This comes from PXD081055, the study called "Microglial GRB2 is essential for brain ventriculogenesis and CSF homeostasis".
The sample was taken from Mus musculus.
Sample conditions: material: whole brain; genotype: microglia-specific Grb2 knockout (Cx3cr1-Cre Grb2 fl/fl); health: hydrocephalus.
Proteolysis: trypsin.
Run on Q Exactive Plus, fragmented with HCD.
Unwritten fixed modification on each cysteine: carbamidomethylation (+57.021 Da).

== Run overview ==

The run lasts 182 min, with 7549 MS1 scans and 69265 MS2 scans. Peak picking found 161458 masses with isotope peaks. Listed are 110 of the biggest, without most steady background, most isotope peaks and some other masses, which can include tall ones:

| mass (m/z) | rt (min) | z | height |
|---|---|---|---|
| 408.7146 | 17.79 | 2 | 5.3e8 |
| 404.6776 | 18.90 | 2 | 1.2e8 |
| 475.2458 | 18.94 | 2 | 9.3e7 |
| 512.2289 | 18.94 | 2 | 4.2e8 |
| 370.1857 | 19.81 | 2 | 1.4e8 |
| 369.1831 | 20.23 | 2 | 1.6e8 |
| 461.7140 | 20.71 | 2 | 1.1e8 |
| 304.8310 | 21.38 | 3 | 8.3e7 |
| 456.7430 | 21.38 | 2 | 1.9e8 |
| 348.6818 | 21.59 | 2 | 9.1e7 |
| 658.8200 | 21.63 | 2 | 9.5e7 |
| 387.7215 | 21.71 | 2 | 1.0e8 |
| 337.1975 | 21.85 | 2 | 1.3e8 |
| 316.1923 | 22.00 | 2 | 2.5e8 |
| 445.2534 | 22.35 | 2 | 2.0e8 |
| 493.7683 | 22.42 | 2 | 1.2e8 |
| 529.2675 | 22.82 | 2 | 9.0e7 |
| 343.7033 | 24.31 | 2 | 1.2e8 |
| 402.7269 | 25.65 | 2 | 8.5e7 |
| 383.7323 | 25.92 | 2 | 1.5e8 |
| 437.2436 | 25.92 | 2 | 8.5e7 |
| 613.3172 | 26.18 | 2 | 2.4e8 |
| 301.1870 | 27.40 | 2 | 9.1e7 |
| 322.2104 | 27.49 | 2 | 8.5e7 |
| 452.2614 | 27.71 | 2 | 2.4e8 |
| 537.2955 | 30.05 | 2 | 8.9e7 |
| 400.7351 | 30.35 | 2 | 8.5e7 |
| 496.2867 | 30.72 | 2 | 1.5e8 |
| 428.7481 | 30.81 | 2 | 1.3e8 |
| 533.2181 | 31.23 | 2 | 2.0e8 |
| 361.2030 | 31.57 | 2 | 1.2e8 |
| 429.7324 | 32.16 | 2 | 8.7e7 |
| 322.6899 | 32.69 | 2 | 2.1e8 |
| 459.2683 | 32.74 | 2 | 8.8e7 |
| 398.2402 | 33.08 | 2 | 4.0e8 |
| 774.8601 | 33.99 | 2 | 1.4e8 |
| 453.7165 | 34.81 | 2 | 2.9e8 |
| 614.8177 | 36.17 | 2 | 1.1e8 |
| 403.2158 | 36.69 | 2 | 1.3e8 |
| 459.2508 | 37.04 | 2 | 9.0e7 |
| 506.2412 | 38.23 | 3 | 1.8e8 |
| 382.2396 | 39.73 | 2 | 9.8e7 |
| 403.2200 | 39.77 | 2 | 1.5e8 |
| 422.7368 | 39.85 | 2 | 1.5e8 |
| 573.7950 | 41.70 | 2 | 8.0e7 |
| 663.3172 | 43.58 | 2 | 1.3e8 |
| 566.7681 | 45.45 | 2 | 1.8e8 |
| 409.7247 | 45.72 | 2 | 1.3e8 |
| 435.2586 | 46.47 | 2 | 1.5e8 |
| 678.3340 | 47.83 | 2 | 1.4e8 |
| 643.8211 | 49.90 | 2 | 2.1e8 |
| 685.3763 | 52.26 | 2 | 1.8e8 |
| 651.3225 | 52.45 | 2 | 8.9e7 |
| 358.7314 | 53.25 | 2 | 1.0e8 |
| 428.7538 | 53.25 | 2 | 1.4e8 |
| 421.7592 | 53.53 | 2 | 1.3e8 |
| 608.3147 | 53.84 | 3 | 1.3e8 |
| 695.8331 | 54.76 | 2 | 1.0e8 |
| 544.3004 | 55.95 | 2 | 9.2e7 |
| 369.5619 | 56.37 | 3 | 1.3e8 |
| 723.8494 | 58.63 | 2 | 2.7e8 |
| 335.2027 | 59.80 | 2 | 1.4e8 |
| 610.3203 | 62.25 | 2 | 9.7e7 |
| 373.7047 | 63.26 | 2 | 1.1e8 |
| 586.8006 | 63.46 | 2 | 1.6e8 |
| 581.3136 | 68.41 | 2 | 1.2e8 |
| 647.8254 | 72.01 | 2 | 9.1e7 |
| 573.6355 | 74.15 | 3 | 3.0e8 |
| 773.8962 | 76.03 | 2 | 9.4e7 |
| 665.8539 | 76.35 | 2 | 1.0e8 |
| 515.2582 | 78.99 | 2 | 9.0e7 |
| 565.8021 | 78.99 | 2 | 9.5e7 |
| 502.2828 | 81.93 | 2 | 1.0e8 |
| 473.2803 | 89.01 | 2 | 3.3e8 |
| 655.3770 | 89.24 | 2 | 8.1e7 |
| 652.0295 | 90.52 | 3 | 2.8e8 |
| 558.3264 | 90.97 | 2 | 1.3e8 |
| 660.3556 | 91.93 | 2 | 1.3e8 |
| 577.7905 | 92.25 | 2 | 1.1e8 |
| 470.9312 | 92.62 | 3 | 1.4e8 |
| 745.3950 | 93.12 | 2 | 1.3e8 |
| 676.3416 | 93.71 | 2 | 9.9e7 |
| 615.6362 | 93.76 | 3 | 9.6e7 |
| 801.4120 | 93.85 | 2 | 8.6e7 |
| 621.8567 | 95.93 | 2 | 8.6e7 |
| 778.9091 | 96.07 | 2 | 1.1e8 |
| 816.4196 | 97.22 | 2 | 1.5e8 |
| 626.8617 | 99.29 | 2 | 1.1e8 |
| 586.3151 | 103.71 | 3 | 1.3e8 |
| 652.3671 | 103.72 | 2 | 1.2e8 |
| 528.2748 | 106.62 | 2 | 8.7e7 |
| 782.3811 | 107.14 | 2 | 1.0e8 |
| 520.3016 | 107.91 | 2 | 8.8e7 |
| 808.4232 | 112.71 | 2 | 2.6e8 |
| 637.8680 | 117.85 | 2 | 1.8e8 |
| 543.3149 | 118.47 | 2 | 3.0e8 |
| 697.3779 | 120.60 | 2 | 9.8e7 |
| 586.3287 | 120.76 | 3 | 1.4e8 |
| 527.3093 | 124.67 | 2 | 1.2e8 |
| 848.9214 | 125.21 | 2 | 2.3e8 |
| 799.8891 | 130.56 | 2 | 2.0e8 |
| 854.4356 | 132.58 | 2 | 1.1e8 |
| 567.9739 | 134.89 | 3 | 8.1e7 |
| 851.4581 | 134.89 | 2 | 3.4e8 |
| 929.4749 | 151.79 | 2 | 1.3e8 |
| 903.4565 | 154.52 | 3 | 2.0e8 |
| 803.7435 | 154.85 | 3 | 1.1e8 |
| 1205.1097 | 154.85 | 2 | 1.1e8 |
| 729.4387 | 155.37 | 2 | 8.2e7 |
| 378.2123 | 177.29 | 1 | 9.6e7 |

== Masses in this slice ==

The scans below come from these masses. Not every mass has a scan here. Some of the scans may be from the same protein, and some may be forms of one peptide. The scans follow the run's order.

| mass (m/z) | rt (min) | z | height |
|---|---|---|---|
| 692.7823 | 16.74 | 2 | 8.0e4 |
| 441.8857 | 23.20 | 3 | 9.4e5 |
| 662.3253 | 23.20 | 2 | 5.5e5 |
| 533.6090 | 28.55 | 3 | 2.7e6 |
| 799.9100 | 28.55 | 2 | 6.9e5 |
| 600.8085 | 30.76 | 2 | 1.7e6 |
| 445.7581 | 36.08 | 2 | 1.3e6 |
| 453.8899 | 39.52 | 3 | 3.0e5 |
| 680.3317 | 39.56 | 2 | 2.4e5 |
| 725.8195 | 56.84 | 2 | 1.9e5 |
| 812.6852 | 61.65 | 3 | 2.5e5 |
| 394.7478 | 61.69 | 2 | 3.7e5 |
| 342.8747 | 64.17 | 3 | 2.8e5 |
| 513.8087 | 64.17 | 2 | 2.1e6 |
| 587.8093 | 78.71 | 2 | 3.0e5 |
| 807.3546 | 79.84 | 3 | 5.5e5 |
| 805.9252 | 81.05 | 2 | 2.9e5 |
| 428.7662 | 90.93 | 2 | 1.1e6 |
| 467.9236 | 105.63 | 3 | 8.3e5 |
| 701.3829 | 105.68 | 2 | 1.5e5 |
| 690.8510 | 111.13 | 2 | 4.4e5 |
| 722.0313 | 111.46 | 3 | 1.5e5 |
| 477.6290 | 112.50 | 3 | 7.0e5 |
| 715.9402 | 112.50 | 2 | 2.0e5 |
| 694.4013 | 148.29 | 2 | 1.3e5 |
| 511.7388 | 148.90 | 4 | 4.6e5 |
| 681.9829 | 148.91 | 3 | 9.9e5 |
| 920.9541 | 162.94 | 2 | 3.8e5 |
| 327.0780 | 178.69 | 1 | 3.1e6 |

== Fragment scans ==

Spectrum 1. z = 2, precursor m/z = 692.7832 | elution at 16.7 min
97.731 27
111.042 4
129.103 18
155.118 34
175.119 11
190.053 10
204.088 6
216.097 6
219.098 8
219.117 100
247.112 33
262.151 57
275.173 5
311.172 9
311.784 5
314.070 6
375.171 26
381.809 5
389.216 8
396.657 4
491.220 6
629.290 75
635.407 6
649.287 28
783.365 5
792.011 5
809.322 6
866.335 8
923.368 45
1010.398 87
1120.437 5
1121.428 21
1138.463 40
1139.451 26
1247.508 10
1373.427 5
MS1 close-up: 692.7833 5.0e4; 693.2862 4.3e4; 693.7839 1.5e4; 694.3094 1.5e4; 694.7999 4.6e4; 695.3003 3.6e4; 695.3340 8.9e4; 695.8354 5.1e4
Best match: M[Oxidation]VQSGGCSANDSR - 99%
Fragment assignments: 175.12 (y1), 216.10 (internal QS), 219.12 (a2), 247.11 (b2), 262.15 (y2), 311.17 (b3-64), 375.17 (b3), 491.22 (y4), 649.29 (y6), 809.32 (y7), 866.34 (y8), 923.37 (y9), 1010.40 (y10), 1120.44 (y11-18), 1121.43 (y11-17), 1138.46 (y11)

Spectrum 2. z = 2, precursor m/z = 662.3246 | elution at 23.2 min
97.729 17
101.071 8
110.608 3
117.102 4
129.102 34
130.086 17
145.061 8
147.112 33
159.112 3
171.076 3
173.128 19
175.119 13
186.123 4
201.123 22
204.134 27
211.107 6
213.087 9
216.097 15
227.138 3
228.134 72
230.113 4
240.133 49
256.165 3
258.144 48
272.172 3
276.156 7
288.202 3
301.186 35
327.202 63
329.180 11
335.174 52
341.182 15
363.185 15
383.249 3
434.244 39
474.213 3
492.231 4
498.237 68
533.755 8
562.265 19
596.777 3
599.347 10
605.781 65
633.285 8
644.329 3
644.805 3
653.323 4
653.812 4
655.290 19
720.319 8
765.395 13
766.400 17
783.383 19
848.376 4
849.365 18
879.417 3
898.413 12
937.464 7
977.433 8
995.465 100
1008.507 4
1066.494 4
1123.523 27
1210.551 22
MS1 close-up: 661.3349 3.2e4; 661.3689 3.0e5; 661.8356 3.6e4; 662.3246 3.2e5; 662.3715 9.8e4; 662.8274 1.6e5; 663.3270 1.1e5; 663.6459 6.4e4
Best match: ISGAPDKYESEK - 99%
Fragment assignments: 129.10 (y1-18), 130.09 (y1-17), 145.06 (internal SG), 147.11 (y1), 173.13 (a2), 201.12 (b2), 213.09 (internal PD), 216.10 (internal SGA), 240.13 (b3-18), 258.14 (b3), 276.16 (y2), 301.19 (a4), 329.18 (b4), 341.18 (internal PDK), 363.19 (y3), 474.21 (y4-18), 492.23 (y4), 498.24 (y8^2+), 533.76 (y9^2+), 562.27 (y10^2+), 596.78 (y11-18^2+), 605.78 (y11^2+), 633.29 (internal PDKYE), 653.32 (prec-18^2+), 653.81 (prec-17^2+), 655.29 (y5), 720.32 (internal PDKYES), 783.38 (y6), 898.41 (y7), 995.47 (y8), 1066.49 (y9), 1123.52 (y10), 1210.55 (y11)

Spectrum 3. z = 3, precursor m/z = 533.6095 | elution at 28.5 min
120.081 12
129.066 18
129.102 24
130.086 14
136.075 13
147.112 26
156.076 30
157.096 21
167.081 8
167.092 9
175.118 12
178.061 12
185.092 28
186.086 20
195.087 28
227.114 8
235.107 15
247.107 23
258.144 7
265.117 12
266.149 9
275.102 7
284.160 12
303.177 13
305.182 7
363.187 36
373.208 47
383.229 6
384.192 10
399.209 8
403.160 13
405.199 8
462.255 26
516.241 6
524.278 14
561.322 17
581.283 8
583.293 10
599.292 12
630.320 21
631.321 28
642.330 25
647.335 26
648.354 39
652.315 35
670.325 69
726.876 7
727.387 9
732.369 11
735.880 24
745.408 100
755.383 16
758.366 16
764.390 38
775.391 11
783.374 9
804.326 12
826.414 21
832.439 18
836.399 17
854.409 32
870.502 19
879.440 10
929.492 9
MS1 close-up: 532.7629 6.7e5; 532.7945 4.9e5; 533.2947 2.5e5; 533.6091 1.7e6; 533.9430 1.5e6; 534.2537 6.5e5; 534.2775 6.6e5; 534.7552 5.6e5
Best match: AGGGRPSSPSPSVVSEK - 99%
Fragment assignments: 129.07 (b2), 129.10 (y1-18), 130.09 (y1-17), 147.11 (y1), 157.10 (internal PS-28), 167.08 (internal PS-18), 185.09 (internal PS), 186.09 (b3), 258.14 (y2-18), 266.15 (internal PSV-18), 284.16 (internal PSV), 363.19 (y3), 373.21 (y7^2+), 383.23 (internal PSVV), 384.19 (b9^2+), 399.21 (b5), 462.26 (y4), 561.32 (y5), 583.29 (b7), 642.33 (a8), 648.35 (y6), 652.32 (b8-18), 670.33 (b8), 726.88 (y15-18^2+), 735.88 (y15^2+), 745.41 (y7), 755.38 (y16-18^2+), 764.39 (y16^2+), 826.41 (a10), 832.44 (y8), 836.40 (b10-18), 854.41 (b10), 929.49 (y9)

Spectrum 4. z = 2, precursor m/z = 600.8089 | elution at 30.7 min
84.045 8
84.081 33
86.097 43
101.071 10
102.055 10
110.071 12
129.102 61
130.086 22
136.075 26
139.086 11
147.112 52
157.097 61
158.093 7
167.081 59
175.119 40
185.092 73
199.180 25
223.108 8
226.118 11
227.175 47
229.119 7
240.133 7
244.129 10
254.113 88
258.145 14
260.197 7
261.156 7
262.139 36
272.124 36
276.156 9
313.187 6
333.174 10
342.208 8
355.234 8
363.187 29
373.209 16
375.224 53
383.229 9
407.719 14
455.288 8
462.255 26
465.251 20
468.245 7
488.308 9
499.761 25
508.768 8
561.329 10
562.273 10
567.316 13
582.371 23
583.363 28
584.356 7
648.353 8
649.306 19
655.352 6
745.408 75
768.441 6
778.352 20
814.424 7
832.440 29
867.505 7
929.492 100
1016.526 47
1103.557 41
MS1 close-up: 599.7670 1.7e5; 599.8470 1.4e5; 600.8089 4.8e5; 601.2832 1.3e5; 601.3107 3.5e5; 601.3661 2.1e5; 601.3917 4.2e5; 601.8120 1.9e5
Relative to scan 3, the neutral mass is about 398.20 Da lighter. The peaks in common include that scan's y3, y4, y5, y6, y7, y7^2+, y8 and y9. Shifted by that mass: scan 3's b7 to 185.09 (b2 here), b8 to 272.12 (b3 here).
Best match: PSSPSPSVVSEK - 99%
Fragment assignments: 84.05 (immonium E-18), 84.08 (immonium K-17), 102.06 (immonium E), 129.10 (y1-18), 130.09 (y1-17), 147.11 (y1), 157.10 (a2), 167.08 (b2-18), 185.09 (b2), 244.13 (a3), 254.11 (b3-18), 258.15 (y2-18), 272.12 (b3), 276.16 (y2), 363.19 (y3), 373.21 (y7^2+), 383.23 (internal PSVV), 407.72 (y8-18^2+), 462.26 (y4), 465.25 (y9^2+), 468.25 (internal PSPSV), 499.76 (y10-18^2+), 508.77 (y10^2+), 561.33 (y5), 567.32 (internal PSPSVV), 648.35 (y6), 745.41 (y7), 814.42 (y8-18), 832.44 (y8), 929.49 (y9), 1016.53 (y10), 1103.56 (y11)

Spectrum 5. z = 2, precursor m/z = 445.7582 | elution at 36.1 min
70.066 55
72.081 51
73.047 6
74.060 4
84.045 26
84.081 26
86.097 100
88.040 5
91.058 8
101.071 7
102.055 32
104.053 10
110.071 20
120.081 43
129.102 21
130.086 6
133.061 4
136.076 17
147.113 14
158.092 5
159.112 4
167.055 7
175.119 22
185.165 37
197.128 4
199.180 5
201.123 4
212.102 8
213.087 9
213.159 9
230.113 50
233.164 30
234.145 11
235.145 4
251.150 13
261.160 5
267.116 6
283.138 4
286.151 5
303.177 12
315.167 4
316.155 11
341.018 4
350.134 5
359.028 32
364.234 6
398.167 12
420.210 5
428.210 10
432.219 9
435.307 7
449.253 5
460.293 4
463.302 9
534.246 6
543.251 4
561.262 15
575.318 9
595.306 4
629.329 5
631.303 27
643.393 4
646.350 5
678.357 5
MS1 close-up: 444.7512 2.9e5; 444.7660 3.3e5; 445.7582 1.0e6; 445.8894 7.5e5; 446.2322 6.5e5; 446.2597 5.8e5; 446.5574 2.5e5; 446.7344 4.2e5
Best match: VILHPTPN - 65%; or anything else - 35%
Fragment assignments: 70.07 (immonium P), 72.08 (immonium V), 74.06 (immonium T), 86.10 (immonium L/I), 110.07 (immonium H), 133.06 (y1), 185.17 (a2), 212.10 (y2-18), 213.09 (y2-17), 213.16 (b2), 230.11 (y2), 251.15 (internal LH), 283.14 (y5^2+), 364.23 (internal ILH), 428.21 (y4), 435.31 (a4), 449.25 (internal LHPT), 463.30 (b4), 643.39 (b6-18), 678.36 (y6)

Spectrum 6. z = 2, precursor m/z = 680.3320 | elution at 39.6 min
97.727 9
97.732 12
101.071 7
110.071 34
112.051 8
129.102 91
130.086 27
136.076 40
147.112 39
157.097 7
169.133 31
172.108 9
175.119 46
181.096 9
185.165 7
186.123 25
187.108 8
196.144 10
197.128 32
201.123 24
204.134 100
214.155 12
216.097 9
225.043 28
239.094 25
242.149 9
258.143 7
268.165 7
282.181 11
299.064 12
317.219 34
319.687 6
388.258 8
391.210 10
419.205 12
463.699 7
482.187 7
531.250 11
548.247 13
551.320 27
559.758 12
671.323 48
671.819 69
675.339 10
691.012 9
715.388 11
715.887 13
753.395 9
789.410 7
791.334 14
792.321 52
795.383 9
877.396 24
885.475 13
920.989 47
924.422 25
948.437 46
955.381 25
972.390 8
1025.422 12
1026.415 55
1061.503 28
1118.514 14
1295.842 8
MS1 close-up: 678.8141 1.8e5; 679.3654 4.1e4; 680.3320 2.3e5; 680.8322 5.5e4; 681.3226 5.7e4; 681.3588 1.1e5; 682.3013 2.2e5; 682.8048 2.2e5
Best match: QLGHEEDYALGK - 99%
Fragment assignments: 101.07 (a1), 110.07 (immonium H), 129.10 (y1-18), 130.09 (y1-17), 136.08 (immonium Y), 147.11 (y1), 186.12 (y2-18), 187.11 (y2-17), 204.13 (y2), 214.16 (a2), 242.15 (b2), 317.22 (y3), 388.26 (y4), 419.21 (b4-17), 531.25 (y9^2+), 548.25 (b5-17), 551.32 (y5), 559.76 (y10^2+), 671.32 (prec-18^2+), 671.82 (prec-17^2+), 791.33 (b7-18), 792.32 (b7-17), 795.38 (y7), 924.42 (y8), 955.38 (b8-17), 972.39 (b8), 1025.42 (b9-18), 1026.42 (b9-17), 1061.50 (y9), 1118.51 (y10)

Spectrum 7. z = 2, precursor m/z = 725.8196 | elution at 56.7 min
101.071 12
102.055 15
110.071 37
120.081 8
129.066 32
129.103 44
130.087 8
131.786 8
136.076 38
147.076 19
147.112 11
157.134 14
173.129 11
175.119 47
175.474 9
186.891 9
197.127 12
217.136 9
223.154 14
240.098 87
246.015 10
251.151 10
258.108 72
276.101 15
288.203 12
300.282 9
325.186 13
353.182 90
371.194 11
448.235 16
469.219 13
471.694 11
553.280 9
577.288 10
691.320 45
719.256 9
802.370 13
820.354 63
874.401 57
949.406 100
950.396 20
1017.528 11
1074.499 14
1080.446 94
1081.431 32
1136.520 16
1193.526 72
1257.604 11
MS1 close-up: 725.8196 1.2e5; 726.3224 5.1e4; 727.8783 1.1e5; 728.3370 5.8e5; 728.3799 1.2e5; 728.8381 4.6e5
Best match: EQLMEENECLR - 99%
Fragment assignments: 101.07 (immonium Q), 102.06 (a1), 175.12 (y1), 240.10 (b2-18), 258.11 (b2), 288.20 (y2), 353.18 (b3-18), 371.19 (b3), 448.24 (y3), 691.32 (y5), 820.35 (y6), 949.41 (y7), 1080.45 (y8), 1193.53 (y9)

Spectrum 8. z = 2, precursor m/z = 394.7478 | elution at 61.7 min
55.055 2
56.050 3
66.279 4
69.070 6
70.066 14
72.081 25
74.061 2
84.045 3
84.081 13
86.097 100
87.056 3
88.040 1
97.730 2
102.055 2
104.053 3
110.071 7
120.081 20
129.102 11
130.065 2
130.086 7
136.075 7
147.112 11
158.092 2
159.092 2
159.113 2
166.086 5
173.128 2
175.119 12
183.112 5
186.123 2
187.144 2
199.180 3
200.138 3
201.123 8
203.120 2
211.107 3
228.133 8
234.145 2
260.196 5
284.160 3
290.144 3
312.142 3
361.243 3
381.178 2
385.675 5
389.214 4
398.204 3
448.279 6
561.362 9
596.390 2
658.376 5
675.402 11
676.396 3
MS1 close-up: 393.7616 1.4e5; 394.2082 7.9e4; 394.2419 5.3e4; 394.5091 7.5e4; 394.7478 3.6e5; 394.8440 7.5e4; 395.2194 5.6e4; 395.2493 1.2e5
Best match: INLSTLK - 99%
Fragment assignments: 74.06 (immonium T), 84.08 (immonium K-17), 86.10 (immonium L/I), 87.06 (immonium N), 129.10 (y1-18), 130.09 (y1-17), 147.11 (y1), 173.13 (internal LS-28), 183.11 (internal LS-18), 200.14 (a2), 201.12 (internal LS), 211.11 (b2-17), 228.13 (b2), 260.20 (y2), 361.24 (y3), 448.28 (y4), 561.36 (y5), 658.38 (y6-17), 675.40 (y6)

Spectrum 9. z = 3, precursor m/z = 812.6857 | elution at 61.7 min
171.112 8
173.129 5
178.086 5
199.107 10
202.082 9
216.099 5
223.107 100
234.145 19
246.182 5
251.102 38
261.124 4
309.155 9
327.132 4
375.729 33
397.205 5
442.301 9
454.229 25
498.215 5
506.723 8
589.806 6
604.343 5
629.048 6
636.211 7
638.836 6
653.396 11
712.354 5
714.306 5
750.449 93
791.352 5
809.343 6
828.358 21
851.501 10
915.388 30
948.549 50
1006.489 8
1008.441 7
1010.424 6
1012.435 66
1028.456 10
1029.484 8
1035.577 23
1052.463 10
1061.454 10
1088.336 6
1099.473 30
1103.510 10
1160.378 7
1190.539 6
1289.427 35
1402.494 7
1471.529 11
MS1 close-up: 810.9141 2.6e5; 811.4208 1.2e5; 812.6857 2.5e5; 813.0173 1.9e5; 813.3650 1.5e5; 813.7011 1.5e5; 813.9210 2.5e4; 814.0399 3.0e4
Best match: SYIGSNHSSLGSM[Oxidation]SPSNMEGYSK - 99%
Fragment assignments: 171.11 (internal IG), 199.11 (y3^2+), 223.11 (a2), 234.15 (y2), 251.10 (b2), 397.21 (y3), 454.23 (y4), 498.22 (y9-17^2+), 506.72 (y9^2+), 714.31 (y6), 791.35 (prec-64^3+), 828.36 (y7), 915.39 (y8), 1012.44 (y9), 1099.47 (y10), 1103.51 (b11), 1190.54 (b12)
Apparently also in the isolation window: SNSQCDSHDEEISPTPPNPVVK (3+), giving 202.08 (b2), 246.18 (y2), 442.30 (y4), 653.40 (y6), 750.45 (y7), 851.50 (y8), 948.55 (y9), 1035.58 (y10), 1289.43 (b11)

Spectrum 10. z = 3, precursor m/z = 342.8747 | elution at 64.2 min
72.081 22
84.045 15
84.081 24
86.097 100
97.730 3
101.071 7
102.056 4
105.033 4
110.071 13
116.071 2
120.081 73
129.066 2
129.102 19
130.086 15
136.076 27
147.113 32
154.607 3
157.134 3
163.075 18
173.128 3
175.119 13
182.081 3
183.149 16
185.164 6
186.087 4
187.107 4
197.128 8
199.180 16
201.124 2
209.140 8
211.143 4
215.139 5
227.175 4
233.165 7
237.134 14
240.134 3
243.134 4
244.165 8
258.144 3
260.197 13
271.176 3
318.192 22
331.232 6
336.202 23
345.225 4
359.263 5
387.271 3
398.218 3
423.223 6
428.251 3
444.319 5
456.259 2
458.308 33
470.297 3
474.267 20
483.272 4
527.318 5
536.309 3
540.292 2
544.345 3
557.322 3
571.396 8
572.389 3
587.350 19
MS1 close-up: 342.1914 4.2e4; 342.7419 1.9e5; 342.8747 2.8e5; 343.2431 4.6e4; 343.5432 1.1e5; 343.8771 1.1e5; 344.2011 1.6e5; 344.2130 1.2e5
Best match: HVVFGQVIK - 99%
Fragment assignments: 72.08 (immonium V), 84.05 (immonium Q-17), 84.08 (immonium K-17), 86.10 (immonium L/I), 101.07 (immonium Q), 110.07 (immonium H), 120.08 (immonium F), 129.10 (y1-18), 130.09 (y1-17), 147.11 (y1), 186.09 (internal GQ), 209.14 (a2), 237.13 (b2), 244.17 (y4^2+), 260.20 (y2), 318.19 (b3-18), 336.20 (b3), 359.26 (y3), 470.30 (y4-17), 483.27 (b4), 527.32 (y5-17), 540.29 (b5), 544.35 (y5)

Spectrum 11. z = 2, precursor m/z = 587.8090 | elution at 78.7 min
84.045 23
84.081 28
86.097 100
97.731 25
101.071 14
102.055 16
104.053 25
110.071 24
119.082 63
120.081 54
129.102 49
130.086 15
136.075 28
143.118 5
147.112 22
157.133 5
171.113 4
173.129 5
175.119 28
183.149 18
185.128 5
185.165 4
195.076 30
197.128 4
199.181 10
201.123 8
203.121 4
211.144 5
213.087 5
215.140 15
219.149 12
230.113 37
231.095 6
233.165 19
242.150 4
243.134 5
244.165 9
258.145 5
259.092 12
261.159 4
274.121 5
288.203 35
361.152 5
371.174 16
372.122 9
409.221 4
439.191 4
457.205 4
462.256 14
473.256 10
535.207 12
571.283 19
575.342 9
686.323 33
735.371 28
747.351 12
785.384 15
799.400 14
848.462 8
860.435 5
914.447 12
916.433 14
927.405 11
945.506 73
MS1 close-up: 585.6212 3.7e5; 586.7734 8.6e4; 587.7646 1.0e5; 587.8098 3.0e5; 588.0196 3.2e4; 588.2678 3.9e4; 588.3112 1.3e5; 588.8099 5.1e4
Best match: TQPICLSLDK - 99%
Fragment assignments: 84.05 (immonium Q-17), 84.08 (immonium K-17), 86.10 (immonium L/I), 101.07 (immonium Q), 129.10 (y1-18), 130.09 (y1-17), 147.11 (y1), 213.09 (b2-17), 230.11 (b2), 361.15 (internal CLS), 371.17 (internal PIC), 462.26 (y4), 473.26 (y8^2+), 575.34 (y5), 735.37 (y6), 848.46 (y7), 945.51 (y8)

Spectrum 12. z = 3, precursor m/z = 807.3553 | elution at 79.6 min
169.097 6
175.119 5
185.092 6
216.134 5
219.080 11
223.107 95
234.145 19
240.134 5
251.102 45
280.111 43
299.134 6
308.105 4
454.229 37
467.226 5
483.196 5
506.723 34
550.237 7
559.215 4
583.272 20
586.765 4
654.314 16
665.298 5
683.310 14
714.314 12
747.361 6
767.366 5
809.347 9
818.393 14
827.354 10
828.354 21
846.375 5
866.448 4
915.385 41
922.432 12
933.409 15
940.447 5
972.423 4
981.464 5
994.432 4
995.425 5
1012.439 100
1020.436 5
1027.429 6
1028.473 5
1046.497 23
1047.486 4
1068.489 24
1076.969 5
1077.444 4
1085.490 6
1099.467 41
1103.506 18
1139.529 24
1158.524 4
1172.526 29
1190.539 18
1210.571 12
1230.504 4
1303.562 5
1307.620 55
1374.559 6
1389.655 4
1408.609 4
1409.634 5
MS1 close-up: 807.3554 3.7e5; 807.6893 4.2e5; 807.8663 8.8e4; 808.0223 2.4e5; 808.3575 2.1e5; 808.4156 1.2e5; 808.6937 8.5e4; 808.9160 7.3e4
Compared with scan 9, this peptide measures about 15.99 Da lighter. The peaks in common include scan 9's y2, y4, y6, y7, y8, y9, y9^2+ and y10.
Best match: SYIGSNHSSLGSMSPSNMEGYSK - 99%
Fragment assignments: 185.09 (internal SP), 216.13 (y2-18), 219.08 (internal SM), 223.11 (a2), 234.15 (y2), 251.10 (b2), 299.13 (internal PSN), 454.23 (y4), 506.72 (y9^2+), 550.24 (y10^2+), 559.22 (internal PSNME), 583.27 (y5), 586.77 (b12-18^2+), 714.31 (y6), 828.35 (y7), 846.38 (b8), 915.39 (y8), 933.41 (b9), 994.43 (y9-18), 995.43 (y9-17), 1012.44 (y9), 1020.44 (y20-17^2+), 1028.47 (b10-18), 1046.50 (b10), 1076.97 (y21-17^2+), 1085.49 (y21^2+), 1099.47 (y10), 1103.51 (b11), 1172.53 (b12-18), 1190.54 (b12), 1230.50 (y11), 1303.56 (b13-18), 1374.56 (y13), 1408.61 (b14)

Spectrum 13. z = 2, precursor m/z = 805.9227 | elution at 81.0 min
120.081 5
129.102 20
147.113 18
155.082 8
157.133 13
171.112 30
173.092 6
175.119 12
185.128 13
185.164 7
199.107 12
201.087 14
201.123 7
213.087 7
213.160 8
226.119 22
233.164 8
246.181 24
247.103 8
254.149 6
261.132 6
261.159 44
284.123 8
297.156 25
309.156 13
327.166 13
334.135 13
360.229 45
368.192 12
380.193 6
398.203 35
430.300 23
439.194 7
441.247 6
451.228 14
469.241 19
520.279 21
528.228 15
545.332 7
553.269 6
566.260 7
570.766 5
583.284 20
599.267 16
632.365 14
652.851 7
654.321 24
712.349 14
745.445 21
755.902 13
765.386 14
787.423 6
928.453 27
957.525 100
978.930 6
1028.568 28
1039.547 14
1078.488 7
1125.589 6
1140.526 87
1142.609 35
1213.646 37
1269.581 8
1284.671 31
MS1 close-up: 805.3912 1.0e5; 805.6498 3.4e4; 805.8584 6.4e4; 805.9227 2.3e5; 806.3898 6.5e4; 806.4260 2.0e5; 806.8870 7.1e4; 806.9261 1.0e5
Best match: TPQAANAPDLSDAIVK - 99%
Fragment assignments: 129.10 (y1-18), 147.11 (y1), 157.13 (internal AI-28), 171.11 (a2), 185.13 (internal AI), 185.16 (internal IV-28), 199.11 (b2), 201.12 (internal LS), 213.09 (internal PD), 213.16 (internal IV), 226.12 (internal PQ), 246.18 (y2), 284.12 (internal APD), 297.16 (internal PQA), 309.16 (b3-18), 327.17 (b3), 368.19 (internal PQAA), 380.19 (b4-18), 398.20 (b4), 430.30 (y4), 441.25 (a5), 451.23 (b5-18), 469.24 (b5), 528.23 (internal PDLSD), 545.33 (y5), 553.27 (internal PQAANA), 566.26 (b6-17), 583.28 (b6), 599.27 (internal PDLSDA), 632.37 (y6), 654.32 (b7), 745.45 (y7), 957.53 (y9), 1028.57 (y10), 1125.59 (y11-17), 1142.61 (y11), 1213.65 (y12), 1284.67 (y13)
Apparently also in the isolation window: IGTAEPDYGALYEGR (2+), giving 175.12 (y1), 765.39 (y7), 928.45 (y8), 1140.53 (y10), 1269.58 (y11)

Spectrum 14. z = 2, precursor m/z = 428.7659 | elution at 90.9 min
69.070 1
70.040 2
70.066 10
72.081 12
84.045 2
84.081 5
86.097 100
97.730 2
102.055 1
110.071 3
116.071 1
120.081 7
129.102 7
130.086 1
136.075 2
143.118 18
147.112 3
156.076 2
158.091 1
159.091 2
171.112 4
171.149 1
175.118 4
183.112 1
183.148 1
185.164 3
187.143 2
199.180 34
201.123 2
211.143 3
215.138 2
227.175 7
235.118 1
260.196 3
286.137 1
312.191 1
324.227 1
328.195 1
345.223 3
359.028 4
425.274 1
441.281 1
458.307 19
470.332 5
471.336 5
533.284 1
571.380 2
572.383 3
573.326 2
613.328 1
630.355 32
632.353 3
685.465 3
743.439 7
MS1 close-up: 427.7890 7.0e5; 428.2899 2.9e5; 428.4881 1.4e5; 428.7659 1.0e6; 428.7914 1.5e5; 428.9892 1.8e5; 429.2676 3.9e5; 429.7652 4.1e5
Best match: LLGDLGLR - 98%
Fragment assignments: 86.10 (immonium L/I), 143.12 (internal LG-28), 158.09 (y1-17), 171.11 (internal LG), 175.12 (y1), 199.18 (a2), 227.18 (b2), 286.14 (internal LGD), 328.20 (y3-17), 345.22 (y3), 441.28 (y4-17), 458.31 (y4), 613.33 (y6-17), 630.36 (y6), 743.44 (y7)

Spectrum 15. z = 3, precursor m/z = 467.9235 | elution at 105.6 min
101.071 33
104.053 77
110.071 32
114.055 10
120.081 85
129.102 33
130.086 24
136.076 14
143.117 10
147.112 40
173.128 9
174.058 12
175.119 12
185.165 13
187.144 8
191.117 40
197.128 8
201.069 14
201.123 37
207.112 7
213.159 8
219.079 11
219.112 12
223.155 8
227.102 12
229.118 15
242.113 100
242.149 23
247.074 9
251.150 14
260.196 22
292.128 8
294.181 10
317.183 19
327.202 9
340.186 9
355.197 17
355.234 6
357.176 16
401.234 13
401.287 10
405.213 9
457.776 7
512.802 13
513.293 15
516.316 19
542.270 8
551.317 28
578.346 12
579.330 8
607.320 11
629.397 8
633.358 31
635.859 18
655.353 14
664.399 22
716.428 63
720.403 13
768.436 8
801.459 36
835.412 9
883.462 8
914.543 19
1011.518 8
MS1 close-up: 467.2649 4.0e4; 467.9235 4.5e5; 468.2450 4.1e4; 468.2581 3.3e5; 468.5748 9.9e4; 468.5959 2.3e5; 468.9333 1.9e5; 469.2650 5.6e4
Best match: MDLQLHIYQLK - 99%
Fragment assignments: 101.07 (immonium Q), 104.05 (immonium M), 110.07 (immonium H), 129.10 (y1-18), 130.09 (y1-17), 136.08 (immonium Y), 147.11 (y1), 219.08 (a2), 247.07 (b2), 260.20 (y2), 355.23 (internal LQL), 357.18 (internal DLQ), 401.23 (y6^2+), 405.21 (internal IYQ), 457.78 (y7^2+), 513.29 (y8-17^2+), 542.27 (internal HIYQ), 551.32 (y4), 578.35 (y9^2+), 635.86 (y10^2+), 664.40 (y5), 801.46 (y6), 914.54 (y7)

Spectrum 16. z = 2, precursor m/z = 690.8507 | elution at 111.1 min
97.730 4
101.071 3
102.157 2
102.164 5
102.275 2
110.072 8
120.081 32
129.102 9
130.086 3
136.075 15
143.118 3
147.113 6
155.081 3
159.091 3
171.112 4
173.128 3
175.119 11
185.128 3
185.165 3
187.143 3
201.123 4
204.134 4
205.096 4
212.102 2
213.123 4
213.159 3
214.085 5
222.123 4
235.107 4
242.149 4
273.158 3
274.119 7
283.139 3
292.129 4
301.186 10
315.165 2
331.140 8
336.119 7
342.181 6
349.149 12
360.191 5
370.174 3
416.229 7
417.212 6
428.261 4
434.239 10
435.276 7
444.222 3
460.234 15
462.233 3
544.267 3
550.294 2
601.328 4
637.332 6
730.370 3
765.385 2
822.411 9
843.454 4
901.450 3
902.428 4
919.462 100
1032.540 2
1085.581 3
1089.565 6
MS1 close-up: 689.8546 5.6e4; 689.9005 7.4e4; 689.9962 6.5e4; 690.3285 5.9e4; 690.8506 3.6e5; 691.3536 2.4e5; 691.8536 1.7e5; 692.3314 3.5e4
Best match: GSFGLPGQSDFLR - 99%
Fragment assignments: 101.07 (immonium Q), 120.08 (immonium F), 143.12 (internal GL-28), 155.08 (internal PG), 171.11 (internal GL), 175.12 (y1), 205.10 (internal FG), 235.11 (internal SF), 274.12 (b3-18), 283.14 (internal PGQ), 292.13 (b3), 331.14 (b4-18), 349.15 (b4), 434.24 (a5), 435.28 (y3), 444.22 (b5-18), 460.23 (y8^2+), 462.23 (b5), 550.29 (y4), 637.33 (y5), 765.39 (y6), 822.41 (y7), 901.45 (y8-18), 902.43 (y8-17), 919.46 (y8), 1032.54 (y9), 1089.57 (y10)

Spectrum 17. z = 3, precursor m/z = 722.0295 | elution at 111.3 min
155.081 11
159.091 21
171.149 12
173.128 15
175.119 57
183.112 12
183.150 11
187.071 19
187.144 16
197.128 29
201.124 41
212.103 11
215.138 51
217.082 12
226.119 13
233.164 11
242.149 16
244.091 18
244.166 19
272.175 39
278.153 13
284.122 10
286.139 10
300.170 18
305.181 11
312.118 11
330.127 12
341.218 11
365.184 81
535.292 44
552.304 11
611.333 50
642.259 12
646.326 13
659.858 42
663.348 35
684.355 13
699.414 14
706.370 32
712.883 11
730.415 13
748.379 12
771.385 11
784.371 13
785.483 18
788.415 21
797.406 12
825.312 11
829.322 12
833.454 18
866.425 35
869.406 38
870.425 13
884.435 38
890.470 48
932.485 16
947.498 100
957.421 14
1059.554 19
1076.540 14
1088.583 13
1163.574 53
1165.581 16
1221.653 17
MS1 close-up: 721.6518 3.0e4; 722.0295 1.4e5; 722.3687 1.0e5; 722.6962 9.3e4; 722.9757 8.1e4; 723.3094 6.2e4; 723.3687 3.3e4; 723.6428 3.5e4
Best match: LTVEEATASVSEGGGLQGISMK - 90%
Fragment assignments: 187.14 (a2), 197.13 (b2-18), 215.14 (b2), 244.09 (internal EGG), 278.15 (y2), 312.12 (internal EEA-18), 330.13 (internal EEA), 365.18 (y3), 535.29 (y5), 646.33 (y6-17), 663.35 (y6), 797.41 (b8-18), 833.45 (y8), 884.44 (b9-18), 890.47 (y9), 947.50 (y10), 1076.54 (y11), 1163.57 (y12)

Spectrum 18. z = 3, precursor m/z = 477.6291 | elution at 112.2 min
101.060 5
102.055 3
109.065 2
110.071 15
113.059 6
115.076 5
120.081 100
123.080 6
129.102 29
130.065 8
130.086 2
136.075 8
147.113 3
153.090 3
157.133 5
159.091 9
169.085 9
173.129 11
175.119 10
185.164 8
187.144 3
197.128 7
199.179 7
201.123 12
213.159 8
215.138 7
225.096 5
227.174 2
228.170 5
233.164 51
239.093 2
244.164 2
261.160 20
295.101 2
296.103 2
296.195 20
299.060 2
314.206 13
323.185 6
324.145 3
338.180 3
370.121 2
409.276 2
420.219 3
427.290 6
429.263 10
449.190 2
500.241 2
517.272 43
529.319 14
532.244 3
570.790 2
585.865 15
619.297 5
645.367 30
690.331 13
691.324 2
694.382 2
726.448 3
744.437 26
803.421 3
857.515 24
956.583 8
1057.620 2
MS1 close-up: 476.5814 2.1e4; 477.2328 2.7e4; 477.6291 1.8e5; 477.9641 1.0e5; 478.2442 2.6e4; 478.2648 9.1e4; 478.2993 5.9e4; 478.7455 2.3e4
Best match: FLLTVLVKPSGTR - 99%
Fragment assignments: 120.08 (immonium F), 173.13 (internal TV-28), 175.12 (y1), 185.16 (internal VL-28), 187.14 (internal LT-28), 197.13 (internal LT-18), 199.18 (internal LL-28), 201.12 (internal TV), 213.16 (internal VL), 215.14 (internal LT), 227.17 (internal LL), 228.17 (internal VK), 233.16 (a2), 261.16 (b2), 296.20 (internal LTV-18), 314.21 (internal LTV), 323.19 (y6^2+), 420.22 (y4), 427.29 (internal LLTV), 429.26 (y8^2+), 500.24 (y5-17), 517.27 (y5), 529.32 (y10^2+), 585.87 (y11^2+), 645.37 (y6), 744.44 (y7), 857.52 (y8), 956.58 (y9), 1057.62 (y10)

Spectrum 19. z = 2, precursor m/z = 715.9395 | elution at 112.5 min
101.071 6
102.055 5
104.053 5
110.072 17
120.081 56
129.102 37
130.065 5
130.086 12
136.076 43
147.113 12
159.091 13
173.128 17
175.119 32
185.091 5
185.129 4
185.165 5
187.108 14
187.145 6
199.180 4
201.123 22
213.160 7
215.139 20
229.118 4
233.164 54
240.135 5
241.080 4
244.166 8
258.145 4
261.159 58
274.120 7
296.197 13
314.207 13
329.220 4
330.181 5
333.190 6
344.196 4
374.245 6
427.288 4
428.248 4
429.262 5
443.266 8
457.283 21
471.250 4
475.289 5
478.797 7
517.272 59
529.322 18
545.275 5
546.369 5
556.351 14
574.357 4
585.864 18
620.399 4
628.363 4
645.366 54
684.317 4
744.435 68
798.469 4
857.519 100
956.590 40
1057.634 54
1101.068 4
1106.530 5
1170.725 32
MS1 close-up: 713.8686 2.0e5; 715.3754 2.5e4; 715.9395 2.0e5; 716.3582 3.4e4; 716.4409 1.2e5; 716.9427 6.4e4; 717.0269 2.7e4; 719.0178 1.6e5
Same neutral mass as scan 18, at another charge and at about the same time. Shared peaks include that scan's y6, y7, y8, y8^2+, y9, y10, y10^2+ and y11^2+.
Best match: FLLTVLVKPSGTR - 99%
Fragment assignments: 120.08 (immonium F), 173.13 (internal TV-28), 175.12 (y1), 185.09 (internal PS), 185.17 (internal VL-28), 187.15 (internal LT-28), 201.12 (internal TV), 213.16 (internal VL), 215.14 (internal LT), 233.16 (a2), 261.16 (b2), 296.20 (internal LTV-18), 314.21 (internal LTV), 333.19 (y3), 374.25 (b3), 427.29 (internal LLTV), 429.26 (y8^2+), 457.28 (b4-18), 475.29 (b4), 478.80 (y9^2+), 517.27 (y5), 529.32 (y10^2+), 556.35 (b5-18), 574.36 (b5), 585.86 (y11^2+), 645.37 (y6), 744.44 (y7), 857.52 (y8), 956.59 (y9), 1057.63 (y10), 1170.73 (y11)

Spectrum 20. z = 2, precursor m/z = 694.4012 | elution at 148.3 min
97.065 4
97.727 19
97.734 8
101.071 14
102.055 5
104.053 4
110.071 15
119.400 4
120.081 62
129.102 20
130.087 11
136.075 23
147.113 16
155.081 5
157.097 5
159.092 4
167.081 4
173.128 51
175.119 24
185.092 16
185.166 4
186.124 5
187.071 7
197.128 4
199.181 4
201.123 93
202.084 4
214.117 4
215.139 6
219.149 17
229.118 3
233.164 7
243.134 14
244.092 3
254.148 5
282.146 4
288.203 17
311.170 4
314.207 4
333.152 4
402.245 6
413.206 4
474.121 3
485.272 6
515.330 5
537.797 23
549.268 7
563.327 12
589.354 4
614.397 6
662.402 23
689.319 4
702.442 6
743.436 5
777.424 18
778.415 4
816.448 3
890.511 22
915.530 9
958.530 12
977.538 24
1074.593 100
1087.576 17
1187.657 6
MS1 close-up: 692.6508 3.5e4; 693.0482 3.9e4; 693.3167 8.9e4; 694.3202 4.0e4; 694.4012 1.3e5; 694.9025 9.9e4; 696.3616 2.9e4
Best match: TVIPSLDVFQLR - 99%
Fragment assignments: 101.07 (immonium Q), 120.08 (immonium F), 157.10 (internal PS-28), 167.08 (internal PS-18), 173.13 (a2), 175.12 (y1), 185.09 (internal PS), 201.12 (b2), 229.12 (internal LD), 288.20 (y2), 314.21 (b3), 413.21 (internal PSLD), 537.80 (y9^2+), 563.33 (y4), 662.40 (y5), 777.42 (y6), 890.51 (y7), 977.54 (y8), 1074.59 (y9)

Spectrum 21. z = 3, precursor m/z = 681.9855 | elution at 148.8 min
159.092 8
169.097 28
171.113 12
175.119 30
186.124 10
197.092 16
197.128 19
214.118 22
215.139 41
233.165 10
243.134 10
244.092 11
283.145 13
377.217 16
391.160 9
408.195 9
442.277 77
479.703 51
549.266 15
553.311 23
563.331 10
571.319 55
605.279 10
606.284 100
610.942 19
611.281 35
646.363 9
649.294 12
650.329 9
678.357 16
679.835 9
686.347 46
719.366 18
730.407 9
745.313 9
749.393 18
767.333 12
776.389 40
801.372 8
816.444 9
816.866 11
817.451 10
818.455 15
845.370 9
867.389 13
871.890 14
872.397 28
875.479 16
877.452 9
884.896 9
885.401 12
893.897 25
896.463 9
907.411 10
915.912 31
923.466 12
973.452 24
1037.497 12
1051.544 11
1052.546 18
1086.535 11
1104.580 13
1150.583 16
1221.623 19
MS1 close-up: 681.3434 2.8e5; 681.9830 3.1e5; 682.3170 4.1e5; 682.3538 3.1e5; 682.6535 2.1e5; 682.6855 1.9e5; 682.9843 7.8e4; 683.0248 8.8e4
Best match: VNPTVFFDITADDEPLGR with a potassium ion in place of a proton (+37.956 Da); the site is not settled - 90%
Fragment assignments: 175.12 (y1), 186.12 (a2), 197.09 (b2-17), 214.12 (b2), 442.28 (y4), 553.31 (y5-18), 571.32 (y5), 686.35 (y6), 767.33 (y13^2+), 801.37 (y7), 816.87 (y14^2+), 867.39 (y15^2+), 872.40 (y8), 907.41 (y16-17^2+), 915.91 (y16^2+), 973.45 (y9), 1086.54 (y10)

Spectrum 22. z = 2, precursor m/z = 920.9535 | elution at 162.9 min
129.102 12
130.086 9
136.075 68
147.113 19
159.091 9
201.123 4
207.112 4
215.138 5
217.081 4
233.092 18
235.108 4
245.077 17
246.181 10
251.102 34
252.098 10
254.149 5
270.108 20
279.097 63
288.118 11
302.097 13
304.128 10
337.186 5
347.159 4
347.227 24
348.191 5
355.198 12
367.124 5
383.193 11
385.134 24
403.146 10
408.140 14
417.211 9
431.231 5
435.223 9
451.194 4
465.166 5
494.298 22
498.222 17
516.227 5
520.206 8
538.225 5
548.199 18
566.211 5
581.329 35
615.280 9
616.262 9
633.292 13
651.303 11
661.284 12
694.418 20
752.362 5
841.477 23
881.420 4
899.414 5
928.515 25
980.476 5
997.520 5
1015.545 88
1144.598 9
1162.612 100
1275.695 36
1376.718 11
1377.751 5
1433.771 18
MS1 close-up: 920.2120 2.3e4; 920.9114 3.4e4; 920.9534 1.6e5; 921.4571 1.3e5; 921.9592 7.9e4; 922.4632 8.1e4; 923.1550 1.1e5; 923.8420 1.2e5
Best match: YDEGTLFSSFLSFTVK - 99%
Fragment assignments: 129.10 (y1-18), 130.09 (y1-17), 136.08 (immonium Y), 147.11 (y1), 201.12 (internal LS), 207.11 (internal FS-28), 215.14 (internal TL), 217.08 (internal DE-28), 235.11 (internal FS), 245.08 (internal DE), 246.18 (y2), 251.10 (a2), 270.11 (internal EGT-18), 279.10 (b2), 288.12 (internal EGT), 302.10 (internal DEG), 347.23 (y3), 348.19 (internal LFS), 403.15 (internal DEGT), 408.14 (b3), 435.22 (internal LFSS), 465.17 (b4), 494.30 (y4), 548.20 (b5-18), 566.21 (b5), 581.33 (y5), 661.28 (b6-18), 694.42 (y6), 841.48 (y7), 928.52 (y8), 1015.55 (y9), 1144.60 (y10-18), 1162.61 (y10), 1275.70 (y11), 1433.77 (y13)

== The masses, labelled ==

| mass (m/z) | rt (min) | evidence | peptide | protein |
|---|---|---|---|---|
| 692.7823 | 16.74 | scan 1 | M[Oxidation]VQSGGCSANDSR | Cadps |
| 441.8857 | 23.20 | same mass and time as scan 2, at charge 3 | ISGAPDKYESEK | Mag |
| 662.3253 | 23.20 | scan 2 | ISGAPDKYESEK | Mag |
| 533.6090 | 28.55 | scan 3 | AGGGRPSSPSPSVVSEK | Cadps |
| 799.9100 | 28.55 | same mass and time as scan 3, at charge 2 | AGGGRPSSPSPSVVSEK | Cadps |
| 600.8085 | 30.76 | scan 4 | PSSPSPSVVSEK | Cadps |
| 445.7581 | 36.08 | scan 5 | VILHPTPN (uncertain) | Cadps, if the peptide is right |
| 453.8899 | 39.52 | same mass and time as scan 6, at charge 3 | QLGHEEDYALGK | Grk2 |
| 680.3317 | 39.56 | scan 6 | QLGHEEDYALGK | Grk2 |
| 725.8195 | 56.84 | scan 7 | EQLMEENECLR | Bltp3b |
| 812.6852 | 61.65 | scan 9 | SYIGSNHSSLGSM[Oxidation]SPSNMEGYSK | Cxadr |
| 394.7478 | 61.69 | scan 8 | INLSTLK | Bltp3b |
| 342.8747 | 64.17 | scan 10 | HVVFGQVIK | Ppid |
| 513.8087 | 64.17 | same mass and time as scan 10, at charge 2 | HVVFGQVIK | Ppid |
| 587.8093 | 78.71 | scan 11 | TQPICLSLDK | Bltp3b |
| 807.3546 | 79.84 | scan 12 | SYIGSNHSSLGSMSPSNMEGYSK | Cxadr |
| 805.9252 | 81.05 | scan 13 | TPQAANAPDLSDAIVK | Bltp3b |
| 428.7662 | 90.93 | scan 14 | LLGDLGLR | Mag (or a close relative) |
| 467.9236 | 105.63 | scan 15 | MDLQLHIYQLK | Cadps |
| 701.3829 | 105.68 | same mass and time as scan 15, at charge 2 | MDLQLHIYQLK | Cadps |
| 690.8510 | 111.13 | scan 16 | GSFGLPGQSDFLR | Pitpnm2 |
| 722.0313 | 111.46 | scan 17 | LTVEEATASVSEGGGLQGISMK | Cadps |
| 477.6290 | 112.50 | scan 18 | FLLTVLVKPSGTR | Cxadr |
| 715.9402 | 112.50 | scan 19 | FLLTVLVKPSGTR | Cxadr |
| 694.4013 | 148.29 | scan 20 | TVIPSLDVFQLR | Pitpnm2 |
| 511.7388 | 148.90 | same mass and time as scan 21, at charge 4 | VNPTVFFDITADDEPLGR, carrying a potassium ion in place of a proton (+37.956 Da) at an undetermined site | Ppia |
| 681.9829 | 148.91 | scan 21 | VNPTVFFDITADDEPLGR + a potassium ion in place of a proton (+37.956 Da) (site open) | Ppia |
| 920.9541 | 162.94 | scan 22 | YDEGTLFSSFLSFTVK | Cadps |
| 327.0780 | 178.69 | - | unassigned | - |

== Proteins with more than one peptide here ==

- Scans 1, 3, 4, 15, 17 and 22: 6 peptides of Calcium-dependent secretion activator 1 (Cadps, Q80TJ1). These scans cover residues 82-98, 194-206, 1201-1216, 1279-1289 and 1324-1345 of its 1355 residues. Scan 5 may belong here too.
- Scans 2 and 14: 2 peptides of Myelin-associated glycoprotein (Mag, P20917). These scans cover residues 91-98 and 564-575 of its 627 residues. 1 of the peptides could also come from a close relative.
- Scans 7, 8, 11 and 13: 4 peptides of Bridge-like lipid transfer protein family member 3B (Bltp3b, A2RSJ4). These scans cover residues 25-31, 77-86, 293-308 and 1418-1428 of its 1457 residues.
- Scans 9, 12, 18 and 19: 2 peptides of Coxsackievirus and adenovirus receptor homolog (Cxadr, P97792). These scans cover residues 133-145 and 293-315 of its 365 residues.
- Scans 16 and 20: 2 peptides of Membrane-associated phosphatidylinositol transfer protein 2 (Pitpnm2, Q6ZPQ6). These scans cover residues 724-735 and 1262-1274 of its 1335 residues.